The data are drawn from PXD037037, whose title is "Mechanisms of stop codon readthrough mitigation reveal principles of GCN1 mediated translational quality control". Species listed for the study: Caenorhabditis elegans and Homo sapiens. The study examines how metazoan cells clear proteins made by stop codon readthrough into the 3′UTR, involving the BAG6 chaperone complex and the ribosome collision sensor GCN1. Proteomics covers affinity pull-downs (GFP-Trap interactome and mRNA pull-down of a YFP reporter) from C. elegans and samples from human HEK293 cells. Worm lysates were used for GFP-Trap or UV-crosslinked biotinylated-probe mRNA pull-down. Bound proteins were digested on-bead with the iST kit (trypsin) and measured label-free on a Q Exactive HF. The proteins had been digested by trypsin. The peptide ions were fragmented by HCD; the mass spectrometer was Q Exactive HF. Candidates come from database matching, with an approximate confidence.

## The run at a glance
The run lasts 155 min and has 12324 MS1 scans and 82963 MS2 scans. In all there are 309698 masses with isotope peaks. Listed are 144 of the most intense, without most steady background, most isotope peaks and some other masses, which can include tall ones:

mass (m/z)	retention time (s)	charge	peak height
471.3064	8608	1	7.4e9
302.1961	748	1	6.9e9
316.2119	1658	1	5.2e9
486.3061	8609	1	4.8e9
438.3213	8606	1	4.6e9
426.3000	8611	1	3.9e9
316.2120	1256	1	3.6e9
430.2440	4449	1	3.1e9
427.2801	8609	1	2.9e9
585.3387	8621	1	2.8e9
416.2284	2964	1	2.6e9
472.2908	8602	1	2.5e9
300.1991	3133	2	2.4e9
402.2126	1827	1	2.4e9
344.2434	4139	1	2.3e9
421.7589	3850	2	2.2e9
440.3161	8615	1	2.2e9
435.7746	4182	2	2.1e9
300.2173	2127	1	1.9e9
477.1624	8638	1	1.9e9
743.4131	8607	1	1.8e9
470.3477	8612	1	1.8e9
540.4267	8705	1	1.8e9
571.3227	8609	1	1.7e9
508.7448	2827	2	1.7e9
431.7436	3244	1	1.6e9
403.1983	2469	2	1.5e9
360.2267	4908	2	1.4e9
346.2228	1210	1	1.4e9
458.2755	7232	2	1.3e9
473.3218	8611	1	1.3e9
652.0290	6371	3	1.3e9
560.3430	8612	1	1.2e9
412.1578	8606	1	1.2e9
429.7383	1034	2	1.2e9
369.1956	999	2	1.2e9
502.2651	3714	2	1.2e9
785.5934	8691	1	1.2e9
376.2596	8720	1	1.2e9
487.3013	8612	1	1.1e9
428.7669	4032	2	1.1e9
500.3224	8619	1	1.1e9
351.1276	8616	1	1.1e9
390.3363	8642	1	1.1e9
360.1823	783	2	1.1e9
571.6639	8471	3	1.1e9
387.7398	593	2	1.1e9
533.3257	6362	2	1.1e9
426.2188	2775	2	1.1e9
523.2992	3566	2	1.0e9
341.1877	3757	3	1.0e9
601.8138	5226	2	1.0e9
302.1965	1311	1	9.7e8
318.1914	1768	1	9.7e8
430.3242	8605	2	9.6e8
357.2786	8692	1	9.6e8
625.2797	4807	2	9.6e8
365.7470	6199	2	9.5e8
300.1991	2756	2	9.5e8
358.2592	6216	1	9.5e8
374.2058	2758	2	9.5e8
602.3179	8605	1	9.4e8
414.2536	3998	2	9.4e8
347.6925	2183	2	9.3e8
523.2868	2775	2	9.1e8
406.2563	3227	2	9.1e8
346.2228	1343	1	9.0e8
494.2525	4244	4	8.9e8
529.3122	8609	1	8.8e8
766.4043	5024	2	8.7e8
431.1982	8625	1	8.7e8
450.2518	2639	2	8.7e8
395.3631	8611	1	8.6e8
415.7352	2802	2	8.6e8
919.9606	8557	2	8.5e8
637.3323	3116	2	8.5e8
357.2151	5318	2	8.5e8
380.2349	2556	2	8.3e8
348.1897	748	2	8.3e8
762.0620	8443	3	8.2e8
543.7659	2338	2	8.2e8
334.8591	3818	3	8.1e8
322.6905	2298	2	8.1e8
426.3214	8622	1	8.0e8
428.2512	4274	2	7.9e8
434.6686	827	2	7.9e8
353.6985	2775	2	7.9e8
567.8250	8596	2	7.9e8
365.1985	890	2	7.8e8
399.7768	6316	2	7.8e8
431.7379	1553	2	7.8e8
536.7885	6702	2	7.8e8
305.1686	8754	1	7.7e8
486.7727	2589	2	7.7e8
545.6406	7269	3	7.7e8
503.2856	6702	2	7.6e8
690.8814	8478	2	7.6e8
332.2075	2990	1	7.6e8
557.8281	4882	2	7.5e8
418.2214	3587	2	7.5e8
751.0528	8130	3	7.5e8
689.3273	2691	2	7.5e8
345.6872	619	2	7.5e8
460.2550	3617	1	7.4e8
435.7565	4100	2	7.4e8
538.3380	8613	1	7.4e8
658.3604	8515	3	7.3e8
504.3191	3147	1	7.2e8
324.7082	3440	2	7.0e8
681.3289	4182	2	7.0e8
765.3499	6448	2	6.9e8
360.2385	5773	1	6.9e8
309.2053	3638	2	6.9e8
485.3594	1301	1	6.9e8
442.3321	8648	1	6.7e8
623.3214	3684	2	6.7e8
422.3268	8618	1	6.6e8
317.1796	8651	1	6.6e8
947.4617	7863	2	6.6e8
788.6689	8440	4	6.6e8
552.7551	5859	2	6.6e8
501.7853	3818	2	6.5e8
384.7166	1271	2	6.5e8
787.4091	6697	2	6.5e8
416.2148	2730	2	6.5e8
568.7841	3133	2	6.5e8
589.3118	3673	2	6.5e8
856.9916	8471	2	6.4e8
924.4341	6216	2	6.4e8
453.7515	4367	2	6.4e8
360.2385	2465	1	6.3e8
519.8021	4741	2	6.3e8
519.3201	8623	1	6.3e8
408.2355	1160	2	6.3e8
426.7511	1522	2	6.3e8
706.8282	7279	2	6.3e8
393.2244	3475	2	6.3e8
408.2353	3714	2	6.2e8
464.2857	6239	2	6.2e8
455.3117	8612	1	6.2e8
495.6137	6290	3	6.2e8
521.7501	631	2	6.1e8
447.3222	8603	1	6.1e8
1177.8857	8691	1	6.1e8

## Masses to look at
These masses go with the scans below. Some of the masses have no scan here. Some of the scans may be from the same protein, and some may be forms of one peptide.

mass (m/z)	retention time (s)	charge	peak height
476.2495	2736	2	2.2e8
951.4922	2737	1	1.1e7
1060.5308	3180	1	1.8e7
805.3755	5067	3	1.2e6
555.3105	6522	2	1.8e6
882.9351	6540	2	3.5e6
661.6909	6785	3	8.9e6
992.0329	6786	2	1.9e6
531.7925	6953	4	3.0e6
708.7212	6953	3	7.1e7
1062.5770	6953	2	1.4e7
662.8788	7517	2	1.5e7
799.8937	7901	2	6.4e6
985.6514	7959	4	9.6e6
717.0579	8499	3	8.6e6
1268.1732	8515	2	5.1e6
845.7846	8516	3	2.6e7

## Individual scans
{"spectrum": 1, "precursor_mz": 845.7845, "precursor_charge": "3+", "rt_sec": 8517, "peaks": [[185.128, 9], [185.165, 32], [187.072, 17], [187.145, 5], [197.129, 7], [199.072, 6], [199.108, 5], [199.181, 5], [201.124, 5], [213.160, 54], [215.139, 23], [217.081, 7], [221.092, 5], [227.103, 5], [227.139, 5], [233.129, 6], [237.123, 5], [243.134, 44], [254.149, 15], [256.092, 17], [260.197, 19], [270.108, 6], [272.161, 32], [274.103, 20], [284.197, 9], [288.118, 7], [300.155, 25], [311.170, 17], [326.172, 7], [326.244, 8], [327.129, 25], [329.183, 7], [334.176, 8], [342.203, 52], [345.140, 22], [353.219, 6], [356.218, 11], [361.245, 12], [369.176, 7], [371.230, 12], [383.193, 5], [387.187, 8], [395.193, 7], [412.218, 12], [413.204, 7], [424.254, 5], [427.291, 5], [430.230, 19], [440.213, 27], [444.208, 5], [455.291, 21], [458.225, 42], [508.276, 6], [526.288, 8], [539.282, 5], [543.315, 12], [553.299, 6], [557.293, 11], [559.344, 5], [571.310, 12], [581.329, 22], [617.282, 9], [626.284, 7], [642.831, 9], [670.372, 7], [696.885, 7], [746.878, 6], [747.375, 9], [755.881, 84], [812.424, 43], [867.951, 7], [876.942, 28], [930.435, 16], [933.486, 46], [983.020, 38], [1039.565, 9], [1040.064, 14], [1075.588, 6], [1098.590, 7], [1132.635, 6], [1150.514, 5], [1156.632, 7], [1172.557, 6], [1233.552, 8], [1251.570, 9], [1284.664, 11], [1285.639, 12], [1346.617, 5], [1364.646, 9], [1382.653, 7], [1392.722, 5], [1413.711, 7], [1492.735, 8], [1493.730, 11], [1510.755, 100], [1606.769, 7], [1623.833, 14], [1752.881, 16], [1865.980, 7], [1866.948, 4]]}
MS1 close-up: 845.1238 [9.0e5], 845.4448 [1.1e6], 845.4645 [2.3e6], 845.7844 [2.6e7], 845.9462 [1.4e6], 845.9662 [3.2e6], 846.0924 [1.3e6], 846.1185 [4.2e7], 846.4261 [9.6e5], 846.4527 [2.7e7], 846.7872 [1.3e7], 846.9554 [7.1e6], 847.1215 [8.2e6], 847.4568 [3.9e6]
Possible peptides:
* LGESAIVIELPEGEVRFDGYTIK, 98%
Fragment ions:
y2	260.197
y3	361.245
y5	581.329
y9	1098.590
y11	1284.664
y11++	642.831
y12	1413.711
y13	1510.755
y13++	755.881
y14	1623.833
y14++	812.424
y15	1752.881
y15++	876.942
y16	1865.980
y16++	933.486
y17++	983.020
y18++	1039.565
b3	300.155
b4	387.187
b5	458.225
b6	571.310
b7	670.372
y13-H2O	1492.735
y13-NH3	1493.730
y13-H2O++	746.878
y13-NH3++	747.375
y15-H2O++	867.951
b4-H2O	369.176
b5-H2O	440.213
b6-H2O	553.299
a3	272.161
a5	430.230
a6	543.315
AI internal	185.128
IV-CO internal	185.165
GE internal	187.072
TI-CO internal	187.145
TI-H2O internal	197.129
ES-H2O internal	199.072
PE-CO internal	199.108
IV internal	213.160
TI internal	215.139
ES internal	217.081
GY internal	221.092
PE internal	227.103
IE internal	243.134
GES-H2O internal	256.092
ESA-H2O internal	270.108
GES internal	274.103
AIV internal	284.197
ESA internal	288.118
IVI internal	326.244
VIE internal	342.203
GESA internal	345.140
IEL internal	356.218
SAIV internal	371.230
y18++ iso1	1040.064

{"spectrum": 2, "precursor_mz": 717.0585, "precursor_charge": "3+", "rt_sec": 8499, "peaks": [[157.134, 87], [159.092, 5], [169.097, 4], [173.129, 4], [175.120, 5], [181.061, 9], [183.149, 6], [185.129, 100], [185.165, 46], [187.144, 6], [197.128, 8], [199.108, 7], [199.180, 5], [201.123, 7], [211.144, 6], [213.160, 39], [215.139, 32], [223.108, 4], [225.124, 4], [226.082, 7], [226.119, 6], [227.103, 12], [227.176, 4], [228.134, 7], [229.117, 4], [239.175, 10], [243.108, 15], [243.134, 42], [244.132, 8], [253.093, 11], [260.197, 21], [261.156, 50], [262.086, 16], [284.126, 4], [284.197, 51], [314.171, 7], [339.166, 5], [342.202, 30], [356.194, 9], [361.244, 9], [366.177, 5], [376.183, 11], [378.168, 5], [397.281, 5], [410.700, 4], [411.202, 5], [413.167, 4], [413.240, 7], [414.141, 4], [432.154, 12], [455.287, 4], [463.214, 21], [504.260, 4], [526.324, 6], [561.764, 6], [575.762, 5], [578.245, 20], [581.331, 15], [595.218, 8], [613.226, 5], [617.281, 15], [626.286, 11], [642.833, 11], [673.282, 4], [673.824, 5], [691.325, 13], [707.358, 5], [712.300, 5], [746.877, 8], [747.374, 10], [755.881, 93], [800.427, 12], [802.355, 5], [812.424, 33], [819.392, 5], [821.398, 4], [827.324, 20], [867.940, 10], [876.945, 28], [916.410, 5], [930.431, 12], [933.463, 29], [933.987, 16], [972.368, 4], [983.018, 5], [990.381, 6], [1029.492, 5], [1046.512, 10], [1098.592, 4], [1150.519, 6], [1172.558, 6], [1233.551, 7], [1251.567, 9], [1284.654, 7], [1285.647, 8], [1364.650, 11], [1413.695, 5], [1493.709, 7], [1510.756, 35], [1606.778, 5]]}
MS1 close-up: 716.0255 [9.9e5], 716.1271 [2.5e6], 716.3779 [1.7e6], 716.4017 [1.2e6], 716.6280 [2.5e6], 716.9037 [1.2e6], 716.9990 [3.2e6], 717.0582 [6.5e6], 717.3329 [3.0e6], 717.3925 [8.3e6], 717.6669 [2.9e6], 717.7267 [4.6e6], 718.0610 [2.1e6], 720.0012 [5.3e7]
Compared with scan 1, this peptide measures about 386.18 Da lighter. The peaks in common include scan 1's y11, y11++, y12, y13, y13++, y14++, y15++ and y17++. Moved by the same mass: scan 1's b6 to 185.129 (b2 here), b7 to 284.197 (b3 here).
Possible peptides:
* AIVIELPEGEVRFDGYTIK, 99%
Fragment ions:
y2	260.197
y3	361.244
y5	581.331
y9	1098.592
y11	1284.654
y11++	642.833
y12	1413.695
y12++	707.358
y13	1510.756
y13++	755.881
y14++	812.424
y15++	876.945
y17++	983.018
b2	185.129
b3	284.197
b4	397.281
b5	526.324
y13-H2O++	746.877
y13-NH3++	747.374
y15-H2O++	867.940
a2	157.134
LP-CO internal	183.149
IV-CO internal	185.165
TI-CO internal	187.144
TI-H2O internal	197.128
PE-CO internal	199.108
EV-CO internal	201.123
LP internal	211.144
IV internal	213.160
TI internal	215.139
IE-H2O internal	225.124
PE internal	227.103
EV internal	229.117
IE internal	243.134
PEG internal	284.126
VIE internal	342.202
PEGE internal	413.167
IVIE internal	455.287
y11 iso1	1285.647

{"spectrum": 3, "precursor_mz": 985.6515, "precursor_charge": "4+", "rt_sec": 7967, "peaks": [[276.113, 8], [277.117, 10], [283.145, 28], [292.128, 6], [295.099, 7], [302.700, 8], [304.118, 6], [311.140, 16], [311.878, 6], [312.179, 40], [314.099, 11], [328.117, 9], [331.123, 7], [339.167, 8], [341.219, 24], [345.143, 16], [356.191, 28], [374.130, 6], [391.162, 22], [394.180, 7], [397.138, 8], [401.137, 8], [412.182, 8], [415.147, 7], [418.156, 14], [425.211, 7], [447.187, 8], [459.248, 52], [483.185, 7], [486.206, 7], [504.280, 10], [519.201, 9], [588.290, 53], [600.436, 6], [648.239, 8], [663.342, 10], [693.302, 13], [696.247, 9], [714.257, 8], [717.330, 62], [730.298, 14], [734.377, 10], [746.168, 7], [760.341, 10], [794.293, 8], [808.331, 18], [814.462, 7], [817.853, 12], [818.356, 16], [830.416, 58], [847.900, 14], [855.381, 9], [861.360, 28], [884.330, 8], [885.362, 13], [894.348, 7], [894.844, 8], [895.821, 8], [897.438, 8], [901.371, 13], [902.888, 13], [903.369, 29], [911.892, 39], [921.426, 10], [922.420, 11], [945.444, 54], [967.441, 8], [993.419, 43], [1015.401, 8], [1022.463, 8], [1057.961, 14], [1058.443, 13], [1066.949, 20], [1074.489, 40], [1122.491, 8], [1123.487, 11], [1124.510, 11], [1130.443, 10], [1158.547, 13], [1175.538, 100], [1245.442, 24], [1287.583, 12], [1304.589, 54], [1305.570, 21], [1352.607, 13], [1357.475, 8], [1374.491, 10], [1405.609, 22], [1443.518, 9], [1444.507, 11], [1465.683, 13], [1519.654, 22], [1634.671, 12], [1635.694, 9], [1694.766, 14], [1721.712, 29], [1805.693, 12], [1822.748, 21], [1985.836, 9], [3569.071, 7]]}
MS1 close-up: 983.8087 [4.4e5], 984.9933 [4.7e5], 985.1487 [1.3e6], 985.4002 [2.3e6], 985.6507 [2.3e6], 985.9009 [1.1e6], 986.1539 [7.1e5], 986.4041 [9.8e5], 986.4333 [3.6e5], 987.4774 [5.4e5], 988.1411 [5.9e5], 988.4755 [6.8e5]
Possible peptides:
* QLC[Carbamidomethyl]GLC[Carbamidomethyl]GNNDDESTNEFYTSDNTETEDIEEFHR, 99%
Fragment ions:
y2	312.179
y3	459.248
y4	588.290
y5	717.330
y6	830.416
y7	945.444
y8	1074.489
y9	1175.538
y10	1304.589
y11	1405.609
y12	1519.654
y12++	760.341
y13	1634.671
y13++	817.853
y14	1721.712
y14++	861.360
y15	1822.748
y15++	911.892
y16	1985.836
y16++	993.419
y17++	1066.949
b8	903.369
y15-H2O++	902.888
y17-H2O++	1057.961
y17-NH3++	1058.443
y18-H2O++	1122.491
b8-H2O	885.362
EF internal	277.117
FY-CO internal	283.145
FY internal	311.140
DNT internal	331.123
TNE internal	345.143
NEF internal	391.162
TSDN internal	418.156
y13++ iso1	818.356

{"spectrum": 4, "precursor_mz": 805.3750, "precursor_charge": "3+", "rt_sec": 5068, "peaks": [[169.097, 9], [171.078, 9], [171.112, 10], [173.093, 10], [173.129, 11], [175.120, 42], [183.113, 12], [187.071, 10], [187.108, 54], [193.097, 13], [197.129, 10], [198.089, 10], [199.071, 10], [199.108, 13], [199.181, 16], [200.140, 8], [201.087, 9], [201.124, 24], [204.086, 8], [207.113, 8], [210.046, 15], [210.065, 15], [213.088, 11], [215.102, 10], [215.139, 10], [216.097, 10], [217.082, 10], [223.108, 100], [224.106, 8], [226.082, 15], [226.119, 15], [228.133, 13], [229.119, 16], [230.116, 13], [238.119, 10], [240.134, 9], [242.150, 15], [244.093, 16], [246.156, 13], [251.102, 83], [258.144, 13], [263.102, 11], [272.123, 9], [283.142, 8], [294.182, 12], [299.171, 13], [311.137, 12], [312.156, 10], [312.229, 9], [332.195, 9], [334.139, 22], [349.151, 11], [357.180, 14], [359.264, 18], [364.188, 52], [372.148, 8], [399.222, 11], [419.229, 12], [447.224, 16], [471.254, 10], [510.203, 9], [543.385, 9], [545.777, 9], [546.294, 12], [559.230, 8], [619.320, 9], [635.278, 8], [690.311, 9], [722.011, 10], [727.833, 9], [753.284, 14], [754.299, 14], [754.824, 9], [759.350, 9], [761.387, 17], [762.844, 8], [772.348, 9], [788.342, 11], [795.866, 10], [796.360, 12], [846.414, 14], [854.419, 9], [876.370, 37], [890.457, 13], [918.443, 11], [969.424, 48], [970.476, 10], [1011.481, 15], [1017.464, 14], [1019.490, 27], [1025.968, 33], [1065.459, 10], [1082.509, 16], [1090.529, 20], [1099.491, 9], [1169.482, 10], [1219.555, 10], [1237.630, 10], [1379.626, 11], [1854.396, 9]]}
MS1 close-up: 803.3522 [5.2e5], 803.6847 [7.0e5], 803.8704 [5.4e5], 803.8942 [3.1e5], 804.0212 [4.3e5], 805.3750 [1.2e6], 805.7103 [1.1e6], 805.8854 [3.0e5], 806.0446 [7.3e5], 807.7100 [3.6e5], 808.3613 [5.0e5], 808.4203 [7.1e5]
Possible peptides:
* SYLLK[Carboxymethyl]NEEC[Carbamidomethyl]EAEEERLSEK, 75%
Fragment ions:
y7	890.457
y8	1019.490
y9	1090.529
y9++	545.777
y11	1379.626
y11++	690.311
y12++	754.824
y14++	876.370
y15++	969.424
y16++	1025.968
y17++	1082.509
y17+++	722.011
b2	251.102
b3	364.188
b5++	332.195
b12++	762.844
y2-H2O	258.144
y3-H2O++	173.093
b16-H2O++	1017.464
a2	223.108

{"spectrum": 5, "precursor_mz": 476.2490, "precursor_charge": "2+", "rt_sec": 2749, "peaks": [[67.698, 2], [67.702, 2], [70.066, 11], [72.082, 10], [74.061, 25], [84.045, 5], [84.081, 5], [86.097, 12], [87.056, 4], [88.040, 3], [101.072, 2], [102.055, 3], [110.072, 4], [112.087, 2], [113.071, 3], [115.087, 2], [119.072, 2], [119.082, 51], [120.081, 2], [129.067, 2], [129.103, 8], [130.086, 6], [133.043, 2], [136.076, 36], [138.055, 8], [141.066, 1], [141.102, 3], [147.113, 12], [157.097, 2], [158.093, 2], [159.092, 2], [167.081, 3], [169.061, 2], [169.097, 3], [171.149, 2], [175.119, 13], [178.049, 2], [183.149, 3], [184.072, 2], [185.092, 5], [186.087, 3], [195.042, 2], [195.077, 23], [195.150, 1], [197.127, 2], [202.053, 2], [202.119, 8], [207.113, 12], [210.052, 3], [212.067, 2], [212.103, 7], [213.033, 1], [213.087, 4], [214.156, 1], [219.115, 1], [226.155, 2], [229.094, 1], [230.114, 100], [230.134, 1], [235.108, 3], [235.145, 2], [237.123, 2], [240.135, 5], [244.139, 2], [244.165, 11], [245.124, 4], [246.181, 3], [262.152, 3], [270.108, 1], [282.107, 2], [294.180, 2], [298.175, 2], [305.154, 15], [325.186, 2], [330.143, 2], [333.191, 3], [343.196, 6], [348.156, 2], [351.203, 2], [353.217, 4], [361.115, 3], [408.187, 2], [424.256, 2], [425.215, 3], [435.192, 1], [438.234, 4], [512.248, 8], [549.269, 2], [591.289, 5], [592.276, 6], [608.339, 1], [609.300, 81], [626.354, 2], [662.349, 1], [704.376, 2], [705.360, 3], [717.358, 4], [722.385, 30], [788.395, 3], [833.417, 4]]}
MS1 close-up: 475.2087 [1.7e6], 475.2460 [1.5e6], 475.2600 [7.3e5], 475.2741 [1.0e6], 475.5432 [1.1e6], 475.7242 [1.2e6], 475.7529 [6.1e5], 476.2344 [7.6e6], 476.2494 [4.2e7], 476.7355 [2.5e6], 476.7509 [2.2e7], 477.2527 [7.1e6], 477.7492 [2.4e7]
Possible peptides:
* TQLPSYSR, 99%
Fragment ions:
y1	175.119
y2	262.152
y3	425.215
y4	512.248
y5	609.300
y5++	305.154
y6	722.385
b2	230.114
b3	343.196
y1-NH3	158.093
y2-H2O	244.139
y2-NH3	245.124
y3-NH3	408.187
y5-H2O	591.289
y5-NH3	592.276
y6-H2O	704.376
y6-NH3	705.360
y7-NH3	833.417
b2-H2O	212.103
b2-NH3	213.087
b3-H2O	325.186
a1	74.061
a2	202.119
PS-CO internal	157.097
PS-H2O internal	167.081
PS internal	185.092
LPS internal	298.175
PSY-H2O internal	330.143
PSY internal	348.156
Imm-P	70.066
Imm-Q-NH3	84.045
Imm-L/I	86.097
Imm-Q	101.072
Imm-R-NH3	112.087
Imm-Y	136.076

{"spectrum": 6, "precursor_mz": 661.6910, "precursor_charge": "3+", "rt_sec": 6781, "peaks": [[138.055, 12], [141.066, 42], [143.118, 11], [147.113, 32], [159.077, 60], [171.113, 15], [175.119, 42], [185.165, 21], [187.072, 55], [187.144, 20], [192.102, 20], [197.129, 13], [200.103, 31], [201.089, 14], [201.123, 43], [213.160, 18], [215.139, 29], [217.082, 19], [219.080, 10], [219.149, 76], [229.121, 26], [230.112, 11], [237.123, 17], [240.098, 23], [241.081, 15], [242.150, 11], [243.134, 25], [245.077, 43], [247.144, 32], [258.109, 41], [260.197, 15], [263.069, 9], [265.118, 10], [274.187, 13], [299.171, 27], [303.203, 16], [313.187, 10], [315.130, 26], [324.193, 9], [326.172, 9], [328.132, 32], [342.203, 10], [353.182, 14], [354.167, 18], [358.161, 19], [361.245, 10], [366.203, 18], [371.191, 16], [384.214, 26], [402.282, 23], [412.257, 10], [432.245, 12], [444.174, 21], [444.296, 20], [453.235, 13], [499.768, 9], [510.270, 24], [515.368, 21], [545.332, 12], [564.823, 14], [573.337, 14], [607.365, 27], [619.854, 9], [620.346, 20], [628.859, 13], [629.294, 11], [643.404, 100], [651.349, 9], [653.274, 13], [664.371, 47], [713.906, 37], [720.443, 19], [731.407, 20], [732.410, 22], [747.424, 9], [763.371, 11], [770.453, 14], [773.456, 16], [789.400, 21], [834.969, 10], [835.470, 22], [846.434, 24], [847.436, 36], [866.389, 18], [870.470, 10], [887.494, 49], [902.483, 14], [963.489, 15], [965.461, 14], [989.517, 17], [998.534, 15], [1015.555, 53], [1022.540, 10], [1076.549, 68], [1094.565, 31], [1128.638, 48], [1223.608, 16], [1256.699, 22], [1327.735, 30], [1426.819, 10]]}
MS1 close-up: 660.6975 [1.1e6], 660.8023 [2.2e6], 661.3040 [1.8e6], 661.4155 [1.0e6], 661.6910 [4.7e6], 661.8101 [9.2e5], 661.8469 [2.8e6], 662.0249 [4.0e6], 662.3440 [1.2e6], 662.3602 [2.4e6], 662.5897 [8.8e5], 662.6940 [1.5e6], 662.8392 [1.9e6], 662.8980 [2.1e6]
Possible peptides:
* GEQEIVAQLQNEEIRVK, 99%
Fragment ions:
y1	147.113
y3	402.282
y4	515.368
y6	773.456
y7	887.494
y8	1015.555
y9	1128.638
y9++	564.823
y10	1256.699
y10++	628.859
y11	1327.735
y11++	664.371
y12++	713.906
y13++	770.453
y14++	834.969
b2	187.072
b3	315.130
b4	444.174
y7-NH3	870.470
y8-NH3	998.534
y8-NH3++	499.768
a2	159.077
VAQ internal	299.171
AQL internal	313.187
EIV-H2O internal	324.193
EIV internal	342.203
QEI-H2O internal	353.182
QEI internal	371.191
IVAQ internal	412.257

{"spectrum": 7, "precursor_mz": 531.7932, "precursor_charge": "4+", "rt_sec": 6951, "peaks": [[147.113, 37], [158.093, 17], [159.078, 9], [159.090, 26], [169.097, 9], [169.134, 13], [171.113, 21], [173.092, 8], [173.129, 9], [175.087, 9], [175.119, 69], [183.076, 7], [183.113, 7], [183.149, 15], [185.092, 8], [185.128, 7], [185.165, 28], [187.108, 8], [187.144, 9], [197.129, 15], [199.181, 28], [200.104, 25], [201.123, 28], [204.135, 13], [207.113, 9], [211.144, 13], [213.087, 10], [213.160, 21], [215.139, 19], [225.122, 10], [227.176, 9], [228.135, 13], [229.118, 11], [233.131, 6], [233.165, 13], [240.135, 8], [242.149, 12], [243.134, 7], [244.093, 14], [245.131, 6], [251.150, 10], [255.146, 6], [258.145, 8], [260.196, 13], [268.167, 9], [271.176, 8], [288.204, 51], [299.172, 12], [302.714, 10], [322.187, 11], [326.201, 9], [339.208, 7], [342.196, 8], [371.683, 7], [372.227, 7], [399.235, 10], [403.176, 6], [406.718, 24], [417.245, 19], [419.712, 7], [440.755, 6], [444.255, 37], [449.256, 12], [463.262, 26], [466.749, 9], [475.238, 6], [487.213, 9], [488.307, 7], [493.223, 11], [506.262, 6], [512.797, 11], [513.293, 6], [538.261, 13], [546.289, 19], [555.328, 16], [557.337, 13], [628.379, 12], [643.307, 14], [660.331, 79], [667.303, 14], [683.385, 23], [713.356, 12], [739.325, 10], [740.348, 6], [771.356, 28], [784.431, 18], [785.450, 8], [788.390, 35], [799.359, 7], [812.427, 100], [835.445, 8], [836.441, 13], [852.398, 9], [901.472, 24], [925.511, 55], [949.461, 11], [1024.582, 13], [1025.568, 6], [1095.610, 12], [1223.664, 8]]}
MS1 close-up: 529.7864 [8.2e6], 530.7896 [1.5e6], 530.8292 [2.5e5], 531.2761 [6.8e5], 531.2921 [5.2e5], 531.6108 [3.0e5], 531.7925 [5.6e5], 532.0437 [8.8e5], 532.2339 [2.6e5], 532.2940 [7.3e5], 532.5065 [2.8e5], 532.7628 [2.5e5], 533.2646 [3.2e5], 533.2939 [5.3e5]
Possible peptides:
* VIRGEQEIVAQLQNEEIR, 99%
Fragment ions:
y1	175.119
y2	288.204
y3	417.245
y4	546.289
y5	660.331
y6	788.390
y7	901.472
b2	213.160
b5	555.328
b6	683.385
b6++	342.196
b7	812.427
b7++	406.718
b8	925.511
b8++	463.262
b9	1024.582
b9++	512.797
b10	1095.610
b11	1223.664
y1-NH3	158.093
y2-NH3	271.176
y3-H2O	399.235
y5-NH3	643.307
y6-NH3	771.356
y8-H2O++	506.262
a2	185.165
a7	784.431
VA internal	171.113
AQ internal	200.104
EI-CO internal	215.139
EI-H2O internal	225.122
QL internal	242.149
EI internal	243.134
NE internal	244.093
VAQ internal	299.172

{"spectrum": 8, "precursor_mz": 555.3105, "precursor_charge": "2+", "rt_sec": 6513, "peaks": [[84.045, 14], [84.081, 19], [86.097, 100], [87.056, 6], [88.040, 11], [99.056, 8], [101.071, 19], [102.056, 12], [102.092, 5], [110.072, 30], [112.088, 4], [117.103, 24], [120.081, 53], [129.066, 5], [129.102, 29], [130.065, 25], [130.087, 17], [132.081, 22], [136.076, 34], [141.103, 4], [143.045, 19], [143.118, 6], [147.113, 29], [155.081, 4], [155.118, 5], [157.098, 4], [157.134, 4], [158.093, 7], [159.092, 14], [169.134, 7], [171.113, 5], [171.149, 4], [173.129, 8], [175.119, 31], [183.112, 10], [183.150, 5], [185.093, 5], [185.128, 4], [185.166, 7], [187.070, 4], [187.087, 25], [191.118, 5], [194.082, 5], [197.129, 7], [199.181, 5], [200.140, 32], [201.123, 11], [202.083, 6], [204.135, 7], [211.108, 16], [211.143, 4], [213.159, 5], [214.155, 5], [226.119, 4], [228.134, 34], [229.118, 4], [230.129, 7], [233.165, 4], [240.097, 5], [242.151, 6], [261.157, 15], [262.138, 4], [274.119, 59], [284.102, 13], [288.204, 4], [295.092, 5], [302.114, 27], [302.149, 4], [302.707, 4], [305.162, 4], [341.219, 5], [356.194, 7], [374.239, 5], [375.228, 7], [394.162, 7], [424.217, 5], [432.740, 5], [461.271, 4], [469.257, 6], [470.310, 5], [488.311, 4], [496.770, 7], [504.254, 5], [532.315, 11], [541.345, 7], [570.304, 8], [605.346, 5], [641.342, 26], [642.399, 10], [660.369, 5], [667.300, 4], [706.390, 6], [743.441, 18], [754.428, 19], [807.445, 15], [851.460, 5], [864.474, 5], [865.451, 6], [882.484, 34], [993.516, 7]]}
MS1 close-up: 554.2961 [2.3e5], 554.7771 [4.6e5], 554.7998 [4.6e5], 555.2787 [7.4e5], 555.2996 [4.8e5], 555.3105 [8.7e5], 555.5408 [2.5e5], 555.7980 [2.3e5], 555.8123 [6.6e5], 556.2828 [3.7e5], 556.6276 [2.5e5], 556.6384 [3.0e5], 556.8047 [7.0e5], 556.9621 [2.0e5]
Possible peptides:
* VQQIATFFR, 99%
Fragment ions:
y1	175.119
y3	469.257
y4	570.304
y5	641.342
y6	754.428
y7	882.484
b2	228.134
b3	356.194
y1-NH3	158.093
y2-NH3	305.162
y7-H2O	864.474
y7-NH3	865.451
y7-H2O++	432.740
y8-NH3	993.516
y8-H2O++	496.770
b2-NH3	211.108
a2	200.140
Imm-Q-NH3	84.045
Imm-L/I	86.097
Imm-Q	101.071
Imm-R-NH3	112.088
Imm-F	120.081

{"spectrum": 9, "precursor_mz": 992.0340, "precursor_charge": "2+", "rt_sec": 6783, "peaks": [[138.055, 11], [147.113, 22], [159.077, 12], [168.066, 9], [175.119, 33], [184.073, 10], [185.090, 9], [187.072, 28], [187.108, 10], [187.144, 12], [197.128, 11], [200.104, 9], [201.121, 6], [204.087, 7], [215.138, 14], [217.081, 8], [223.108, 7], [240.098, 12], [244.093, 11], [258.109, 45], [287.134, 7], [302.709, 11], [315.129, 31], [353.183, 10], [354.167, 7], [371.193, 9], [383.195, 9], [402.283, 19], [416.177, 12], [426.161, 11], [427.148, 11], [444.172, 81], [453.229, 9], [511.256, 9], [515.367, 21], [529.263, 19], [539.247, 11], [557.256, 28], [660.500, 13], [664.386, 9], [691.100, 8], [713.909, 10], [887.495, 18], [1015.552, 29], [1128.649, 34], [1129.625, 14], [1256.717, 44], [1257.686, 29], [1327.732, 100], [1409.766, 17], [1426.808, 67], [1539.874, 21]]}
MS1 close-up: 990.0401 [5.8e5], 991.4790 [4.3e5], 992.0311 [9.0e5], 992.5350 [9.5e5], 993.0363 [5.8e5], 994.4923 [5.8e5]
The same neutral mass as scan 6, in a different charge state and at about the same time. The peaks in common include scan 6's y1, y3, y4, y7, y8, y9, y11 and y12++.
Possible peptides:
* GEQEIVAQLQNEEIRVK, 99%
Fragment ions:
y1	147.113
y3	402.283
y4	515.367
y7	887.495
y8	1015.552
y9	1128.649
y11	1327.732
y12	1426.808
y12++	713.909
y13	1539.874
b2	187.072
b3	315.129
b4	444.172
b5	557.256
y12-NH3	1409.766
b4-H2O	426.161
b4-NH3	427.148
b5-H2O	539.247
a2	159.077
a3	287.134
a4	416.177
a5	529.263
AQ internal	200.104
EQ-H2O internal	240.098
NE internal	244.093
EQ internal	258.109
QEI-H2O internal	353.183
QEI internal	371.193

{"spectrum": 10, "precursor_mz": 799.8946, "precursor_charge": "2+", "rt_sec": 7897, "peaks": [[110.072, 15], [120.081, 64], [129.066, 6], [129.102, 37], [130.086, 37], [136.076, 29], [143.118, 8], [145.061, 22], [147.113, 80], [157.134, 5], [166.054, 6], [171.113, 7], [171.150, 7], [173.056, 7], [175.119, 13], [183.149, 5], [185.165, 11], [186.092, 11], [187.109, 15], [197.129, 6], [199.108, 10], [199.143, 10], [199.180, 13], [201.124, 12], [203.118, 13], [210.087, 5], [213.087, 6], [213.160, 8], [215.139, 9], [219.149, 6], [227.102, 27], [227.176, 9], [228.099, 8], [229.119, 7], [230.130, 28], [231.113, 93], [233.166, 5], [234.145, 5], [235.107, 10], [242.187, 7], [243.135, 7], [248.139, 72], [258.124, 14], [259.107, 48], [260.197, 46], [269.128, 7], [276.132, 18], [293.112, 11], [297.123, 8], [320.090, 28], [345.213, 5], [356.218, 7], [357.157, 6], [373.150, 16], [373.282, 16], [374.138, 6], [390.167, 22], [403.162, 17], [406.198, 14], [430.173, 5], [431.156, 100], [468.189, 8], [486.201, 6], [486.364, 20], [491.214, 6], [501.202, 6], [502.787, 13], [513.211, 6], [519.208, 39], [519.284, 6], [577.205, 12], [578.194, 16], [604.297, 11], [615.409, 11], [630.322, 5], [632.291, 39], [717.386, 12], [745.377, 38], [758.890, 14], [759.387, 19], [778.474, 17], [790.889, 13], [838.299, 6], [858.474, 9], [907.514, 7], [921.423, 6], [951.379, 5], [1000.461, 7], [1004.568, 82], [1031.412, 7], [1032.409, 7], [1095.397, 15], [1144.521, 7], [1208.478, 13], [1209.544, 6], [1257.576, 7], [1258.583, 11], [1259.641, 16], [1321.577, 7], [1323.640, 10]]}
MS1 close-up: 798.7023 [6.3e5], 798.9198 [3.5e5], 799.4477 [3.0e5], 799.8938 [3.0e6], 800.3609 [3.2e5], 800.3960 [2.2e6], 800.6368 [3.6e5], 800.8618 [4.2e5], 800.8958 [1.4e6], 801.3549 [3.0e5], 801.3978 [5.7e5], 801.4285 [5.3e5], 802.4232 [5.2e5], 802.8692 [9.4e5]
Possible peptides:
* QFN[Deamidated]GM[Oxidation]PEYELLIK, 98%
Fragment ions:
y1	147.113
y2	260.197
y3	373.282
y4	486.364
y5	615.409
y6	778.474
y7	907.514
y8	1004.568
y8++	502.787
y11	1323.640
b2	276.132
y1-H2O	129.102
y1-NH3	130.086
y2-H2O	242.187
b2-H2O	258.124
b2-NH3	259.107
b3-H2O	373.150
b3-NH3	374.138
b4-H2O	430.173
b4-NH3	431.156
b5-H2O	577.205
b5-NH3	578.194
b11-H2O	1321.577
a2	248.139
prec-H2O++	790.889
N[Deamidated]G-CO internal	145.061
N[Deamidated]G internal	173.056
PE-CO internal	199.108
LL-CO internal	199.180
EL-CO internal	215.139
PE internal	227.102
LL internal	227.176
EL internal	243.135
EY internal	293.112
N[Deamidated]GM[Oxidation] internal	320.090
ELL internal	356.218
PEY internal	390.167
YEL internal	406.198
PEYE internal	519.208
YELL internal	519.284
PEYEL internal	632.291
PEYELL internal	745.377
Imm-F	120.081
Imm-Y	136.076

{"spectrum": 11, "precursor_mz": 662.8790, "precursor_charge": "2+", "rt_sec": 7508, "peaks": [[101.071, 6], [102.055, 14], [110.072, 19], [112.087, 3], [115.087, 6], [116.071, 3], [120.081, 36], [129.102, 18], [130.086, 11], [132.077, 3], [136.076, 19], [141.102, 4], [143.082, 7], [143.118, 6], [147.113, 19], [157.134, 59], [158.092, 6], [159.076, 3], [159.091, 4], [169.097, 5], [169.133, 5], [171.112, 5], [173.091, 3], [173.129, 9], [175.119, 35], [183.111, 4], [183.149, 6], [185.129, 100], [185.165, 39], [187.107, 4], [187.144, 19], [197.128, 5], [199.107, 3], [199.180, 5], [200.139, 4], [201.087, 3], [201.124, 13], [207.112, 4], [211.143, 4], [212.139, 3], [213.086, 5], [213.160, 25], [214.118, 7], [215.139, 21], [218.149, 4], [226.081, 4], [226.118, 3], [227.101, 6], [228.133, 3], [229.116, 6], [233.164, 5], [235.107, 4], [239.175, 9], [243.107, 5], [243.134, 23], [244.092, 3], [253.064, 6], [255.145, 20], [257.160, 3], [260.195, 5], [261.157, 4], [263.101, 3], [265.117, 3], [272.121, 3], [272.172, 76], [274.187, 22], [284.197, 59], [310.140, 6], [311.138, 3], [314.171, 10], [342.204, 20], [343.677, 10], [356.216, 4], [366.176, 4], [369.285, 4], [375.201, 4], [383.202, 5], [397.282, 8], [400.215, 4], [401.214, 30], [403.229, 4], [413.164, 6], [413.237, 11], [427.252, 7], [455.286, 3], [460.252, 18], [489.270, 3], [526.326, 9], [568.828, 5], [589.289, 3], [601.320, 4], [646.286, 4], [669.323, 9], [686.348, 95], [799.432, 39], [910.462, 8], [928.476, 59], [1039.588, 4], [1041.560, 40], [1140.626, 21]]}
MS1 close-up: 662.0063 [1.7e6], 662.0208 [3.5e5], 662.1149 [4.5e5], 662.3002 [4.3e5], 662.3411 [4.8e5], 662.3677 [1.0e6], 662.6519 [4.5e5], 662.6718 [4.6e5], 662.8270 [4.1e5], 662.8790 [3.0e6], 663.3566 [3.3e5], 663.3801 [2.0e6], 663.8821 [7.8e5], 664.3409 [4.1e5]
Against scan 2, the neutral mass is about 824.41 Da lighter. Recurring here: scan 2's b2, b3, b4 and b5. Shifted by that mass, divided by the ion's charge: scan 2's y9 to 274.187 (y2 here), y11 to 460.252 (y4 here), y12 to 589.289 (y5 here), y13 to 686.348 (y6 here), y13++ to 343.677 (y6++ here).
Possible peptides:
* AIVIELPEGEVR, 99%
Fragment ions:
y1	175.119
y2	274.187
y3	403.229
y4	460.252
y5	589.289
y6	686.348
y6++	343.677
y7	799.432
y7++	400.215
y8	928.476
y9	1041.560
y10	1140.626
b2	185.129
b3	284.197
b4	397.282
b5	526.326
y1-NH3	158.092
y2-NH3	257.160
y6-NH3	669.323
y8-H2O	910.462
a2	157.134
a4	369.285
LP-CO internal	183.149
IV-CO internal	185.165
PE-CO internal	199.107
EV-CO internal	201.124
LP internal	211.143
IV internal	213.160
IE-CO internal	215.139
PE internal	227.101
EV internal	229.116
IE internal	243.134
VIE internal	342.204
IEL internal	356.216
PEGE internal	413.164
IVIE internal	455.286
Imm-E	102.055
Imm-R-NH3	112.087

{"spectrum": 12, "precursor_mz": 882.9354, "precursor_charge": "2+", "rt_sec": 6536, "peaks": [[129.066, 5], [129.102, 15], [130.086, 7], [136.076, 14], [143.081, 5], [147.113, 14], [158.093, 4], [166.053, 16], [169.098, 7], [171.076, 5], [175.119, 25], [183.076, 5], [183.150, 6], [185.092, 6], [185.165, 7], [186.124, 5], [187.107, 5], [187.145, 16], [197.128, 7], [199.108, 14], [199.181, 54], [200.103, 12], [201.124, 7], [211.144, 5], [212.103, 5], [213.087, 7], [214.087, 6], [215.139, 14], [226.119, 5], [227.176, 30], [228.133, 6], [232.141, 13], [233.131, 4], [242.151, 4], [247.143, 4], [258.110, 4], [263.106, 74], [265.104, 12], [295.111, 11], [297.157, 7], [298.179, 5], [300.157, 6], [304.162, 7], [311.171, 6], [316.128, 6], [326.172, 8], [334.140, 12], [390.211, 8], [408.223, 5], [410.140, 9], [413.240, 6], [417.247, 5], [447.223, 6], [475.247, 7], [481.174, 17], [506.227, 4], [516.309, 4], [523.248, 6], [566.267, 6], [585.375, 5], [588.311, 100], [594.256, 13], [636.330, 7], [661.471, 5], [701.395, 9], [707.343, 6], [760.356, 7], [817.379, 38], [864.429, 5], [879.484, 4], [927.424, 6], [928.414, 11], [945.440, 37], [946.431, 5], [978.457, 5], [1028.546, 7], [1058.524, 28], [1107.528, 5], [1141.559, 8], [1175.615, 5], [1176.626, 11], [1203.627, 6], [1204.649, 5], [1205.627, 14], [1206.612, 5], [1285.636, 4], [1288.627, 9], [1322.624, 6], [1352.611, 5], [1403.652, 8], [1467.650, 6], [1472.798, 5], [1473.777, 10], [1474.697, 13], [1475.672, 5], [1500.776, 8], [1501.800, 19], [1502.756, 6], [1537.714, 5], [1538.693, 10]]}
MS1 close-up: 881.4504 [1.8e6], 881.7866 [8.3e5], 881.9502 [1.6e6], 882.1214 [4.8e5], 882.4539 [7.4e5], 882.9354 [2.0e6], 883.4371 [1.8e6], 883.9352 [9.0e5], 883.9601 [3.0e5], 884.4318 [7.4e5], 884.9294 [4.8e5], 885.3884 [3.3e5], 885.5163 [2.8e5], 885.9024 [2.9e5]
Possible peptides:
* IIADFM[Oxidation]IQGGDPTGTGR, 99%
Fragment ions:
y1	175.119
y2	232.141
y4	390.211
y6	588.311
y8	760.356
y9	817.379
y10	945.440
y11	1058.524
y14	1467.650
y15	1538.693
b2	227.176
b4	413.240
b6	707.343
y1-NH3	158.093
y10-H2O	927.424
y10-NH3	928.414
y12-CH4SO	1141.559
y13-CH4SO	1288.627
y14-CH4SO	1403.652
y15-CH4SO	1474.697
a2	199.181
IAD internal	300.157
ADF internal	334.140
DFM[Oxidation] internal	410.140
IADF internal	447.223
ADFM[Oxidation] internal	481.174

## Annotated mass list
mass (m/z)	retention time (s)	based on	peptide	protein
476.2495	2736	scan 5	TQLPSYSR	vit-2 (or a close relative)
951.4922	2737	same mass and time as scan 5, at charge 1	TQLPSYSR	vit-2 (or a close relative)
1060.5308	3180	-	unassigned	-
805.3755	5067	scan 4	SYLLK[Carboxymethyl]NEEC[Carbamidomethyl]EAEEERLSEK (uncertain)	vit-2 (or a close relative), if the peptide is right
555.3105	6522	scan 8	VQQIATFFR	thoc-7
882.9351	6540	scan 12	IIADFM[Oxidation]IQGGDPTGTGR	cyn-12
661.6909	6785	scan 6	GEQEIVAQLQNEEIRVK	vit-2 (or a close relative)
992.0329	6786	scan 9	GEQEIVAQLQNEEIRVK	vit-2 (or a close relative)
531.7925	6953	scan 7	VIRGEQEIVAQLQNEEIR	vit-2 (or a close relative)
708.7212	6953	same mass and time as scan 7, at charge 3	VIRGEQEIVAQLQNEEIR	vit-2 (or a close relative)
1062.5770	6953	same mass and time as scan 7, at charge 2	VIRGEQEIVAQLQNEEIR	vit-2 (or a close relative)
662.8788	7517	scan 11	AIVIELPEGEVR	vit-2
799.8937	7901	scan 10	QFN[Deamidated]GM[Oxidation]PEYELLIK	vit-2
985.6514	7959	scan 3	QLC[Carbamidomethyl]GLC[Carbamidomethyl]GNNDDESTNEFYTSDNTETEDIEEFHR	vit-2
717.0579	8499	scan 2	AIVIELPEGEVRFDGYTIK	vit-2
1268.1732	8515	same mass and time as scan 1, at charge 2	LGESAIVIELPEGEVRFDGYTIK	vit-2
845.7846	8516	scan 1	LGESAIVIELPEGEVRFDGYTIK	vit-2

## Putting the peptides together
- Scans 1, 2, 3, 5, 6, 7, 9, 10 and 11: 8 peptides of Vitellogenin-2 (vit-2, P05690). These scans cover residues 1191-1203, 1364-1383, 1402-1432 and 1435-1467 of its 1613 residues. 3 of the peptides could also come from a close relative. Scan 4 may belong here too.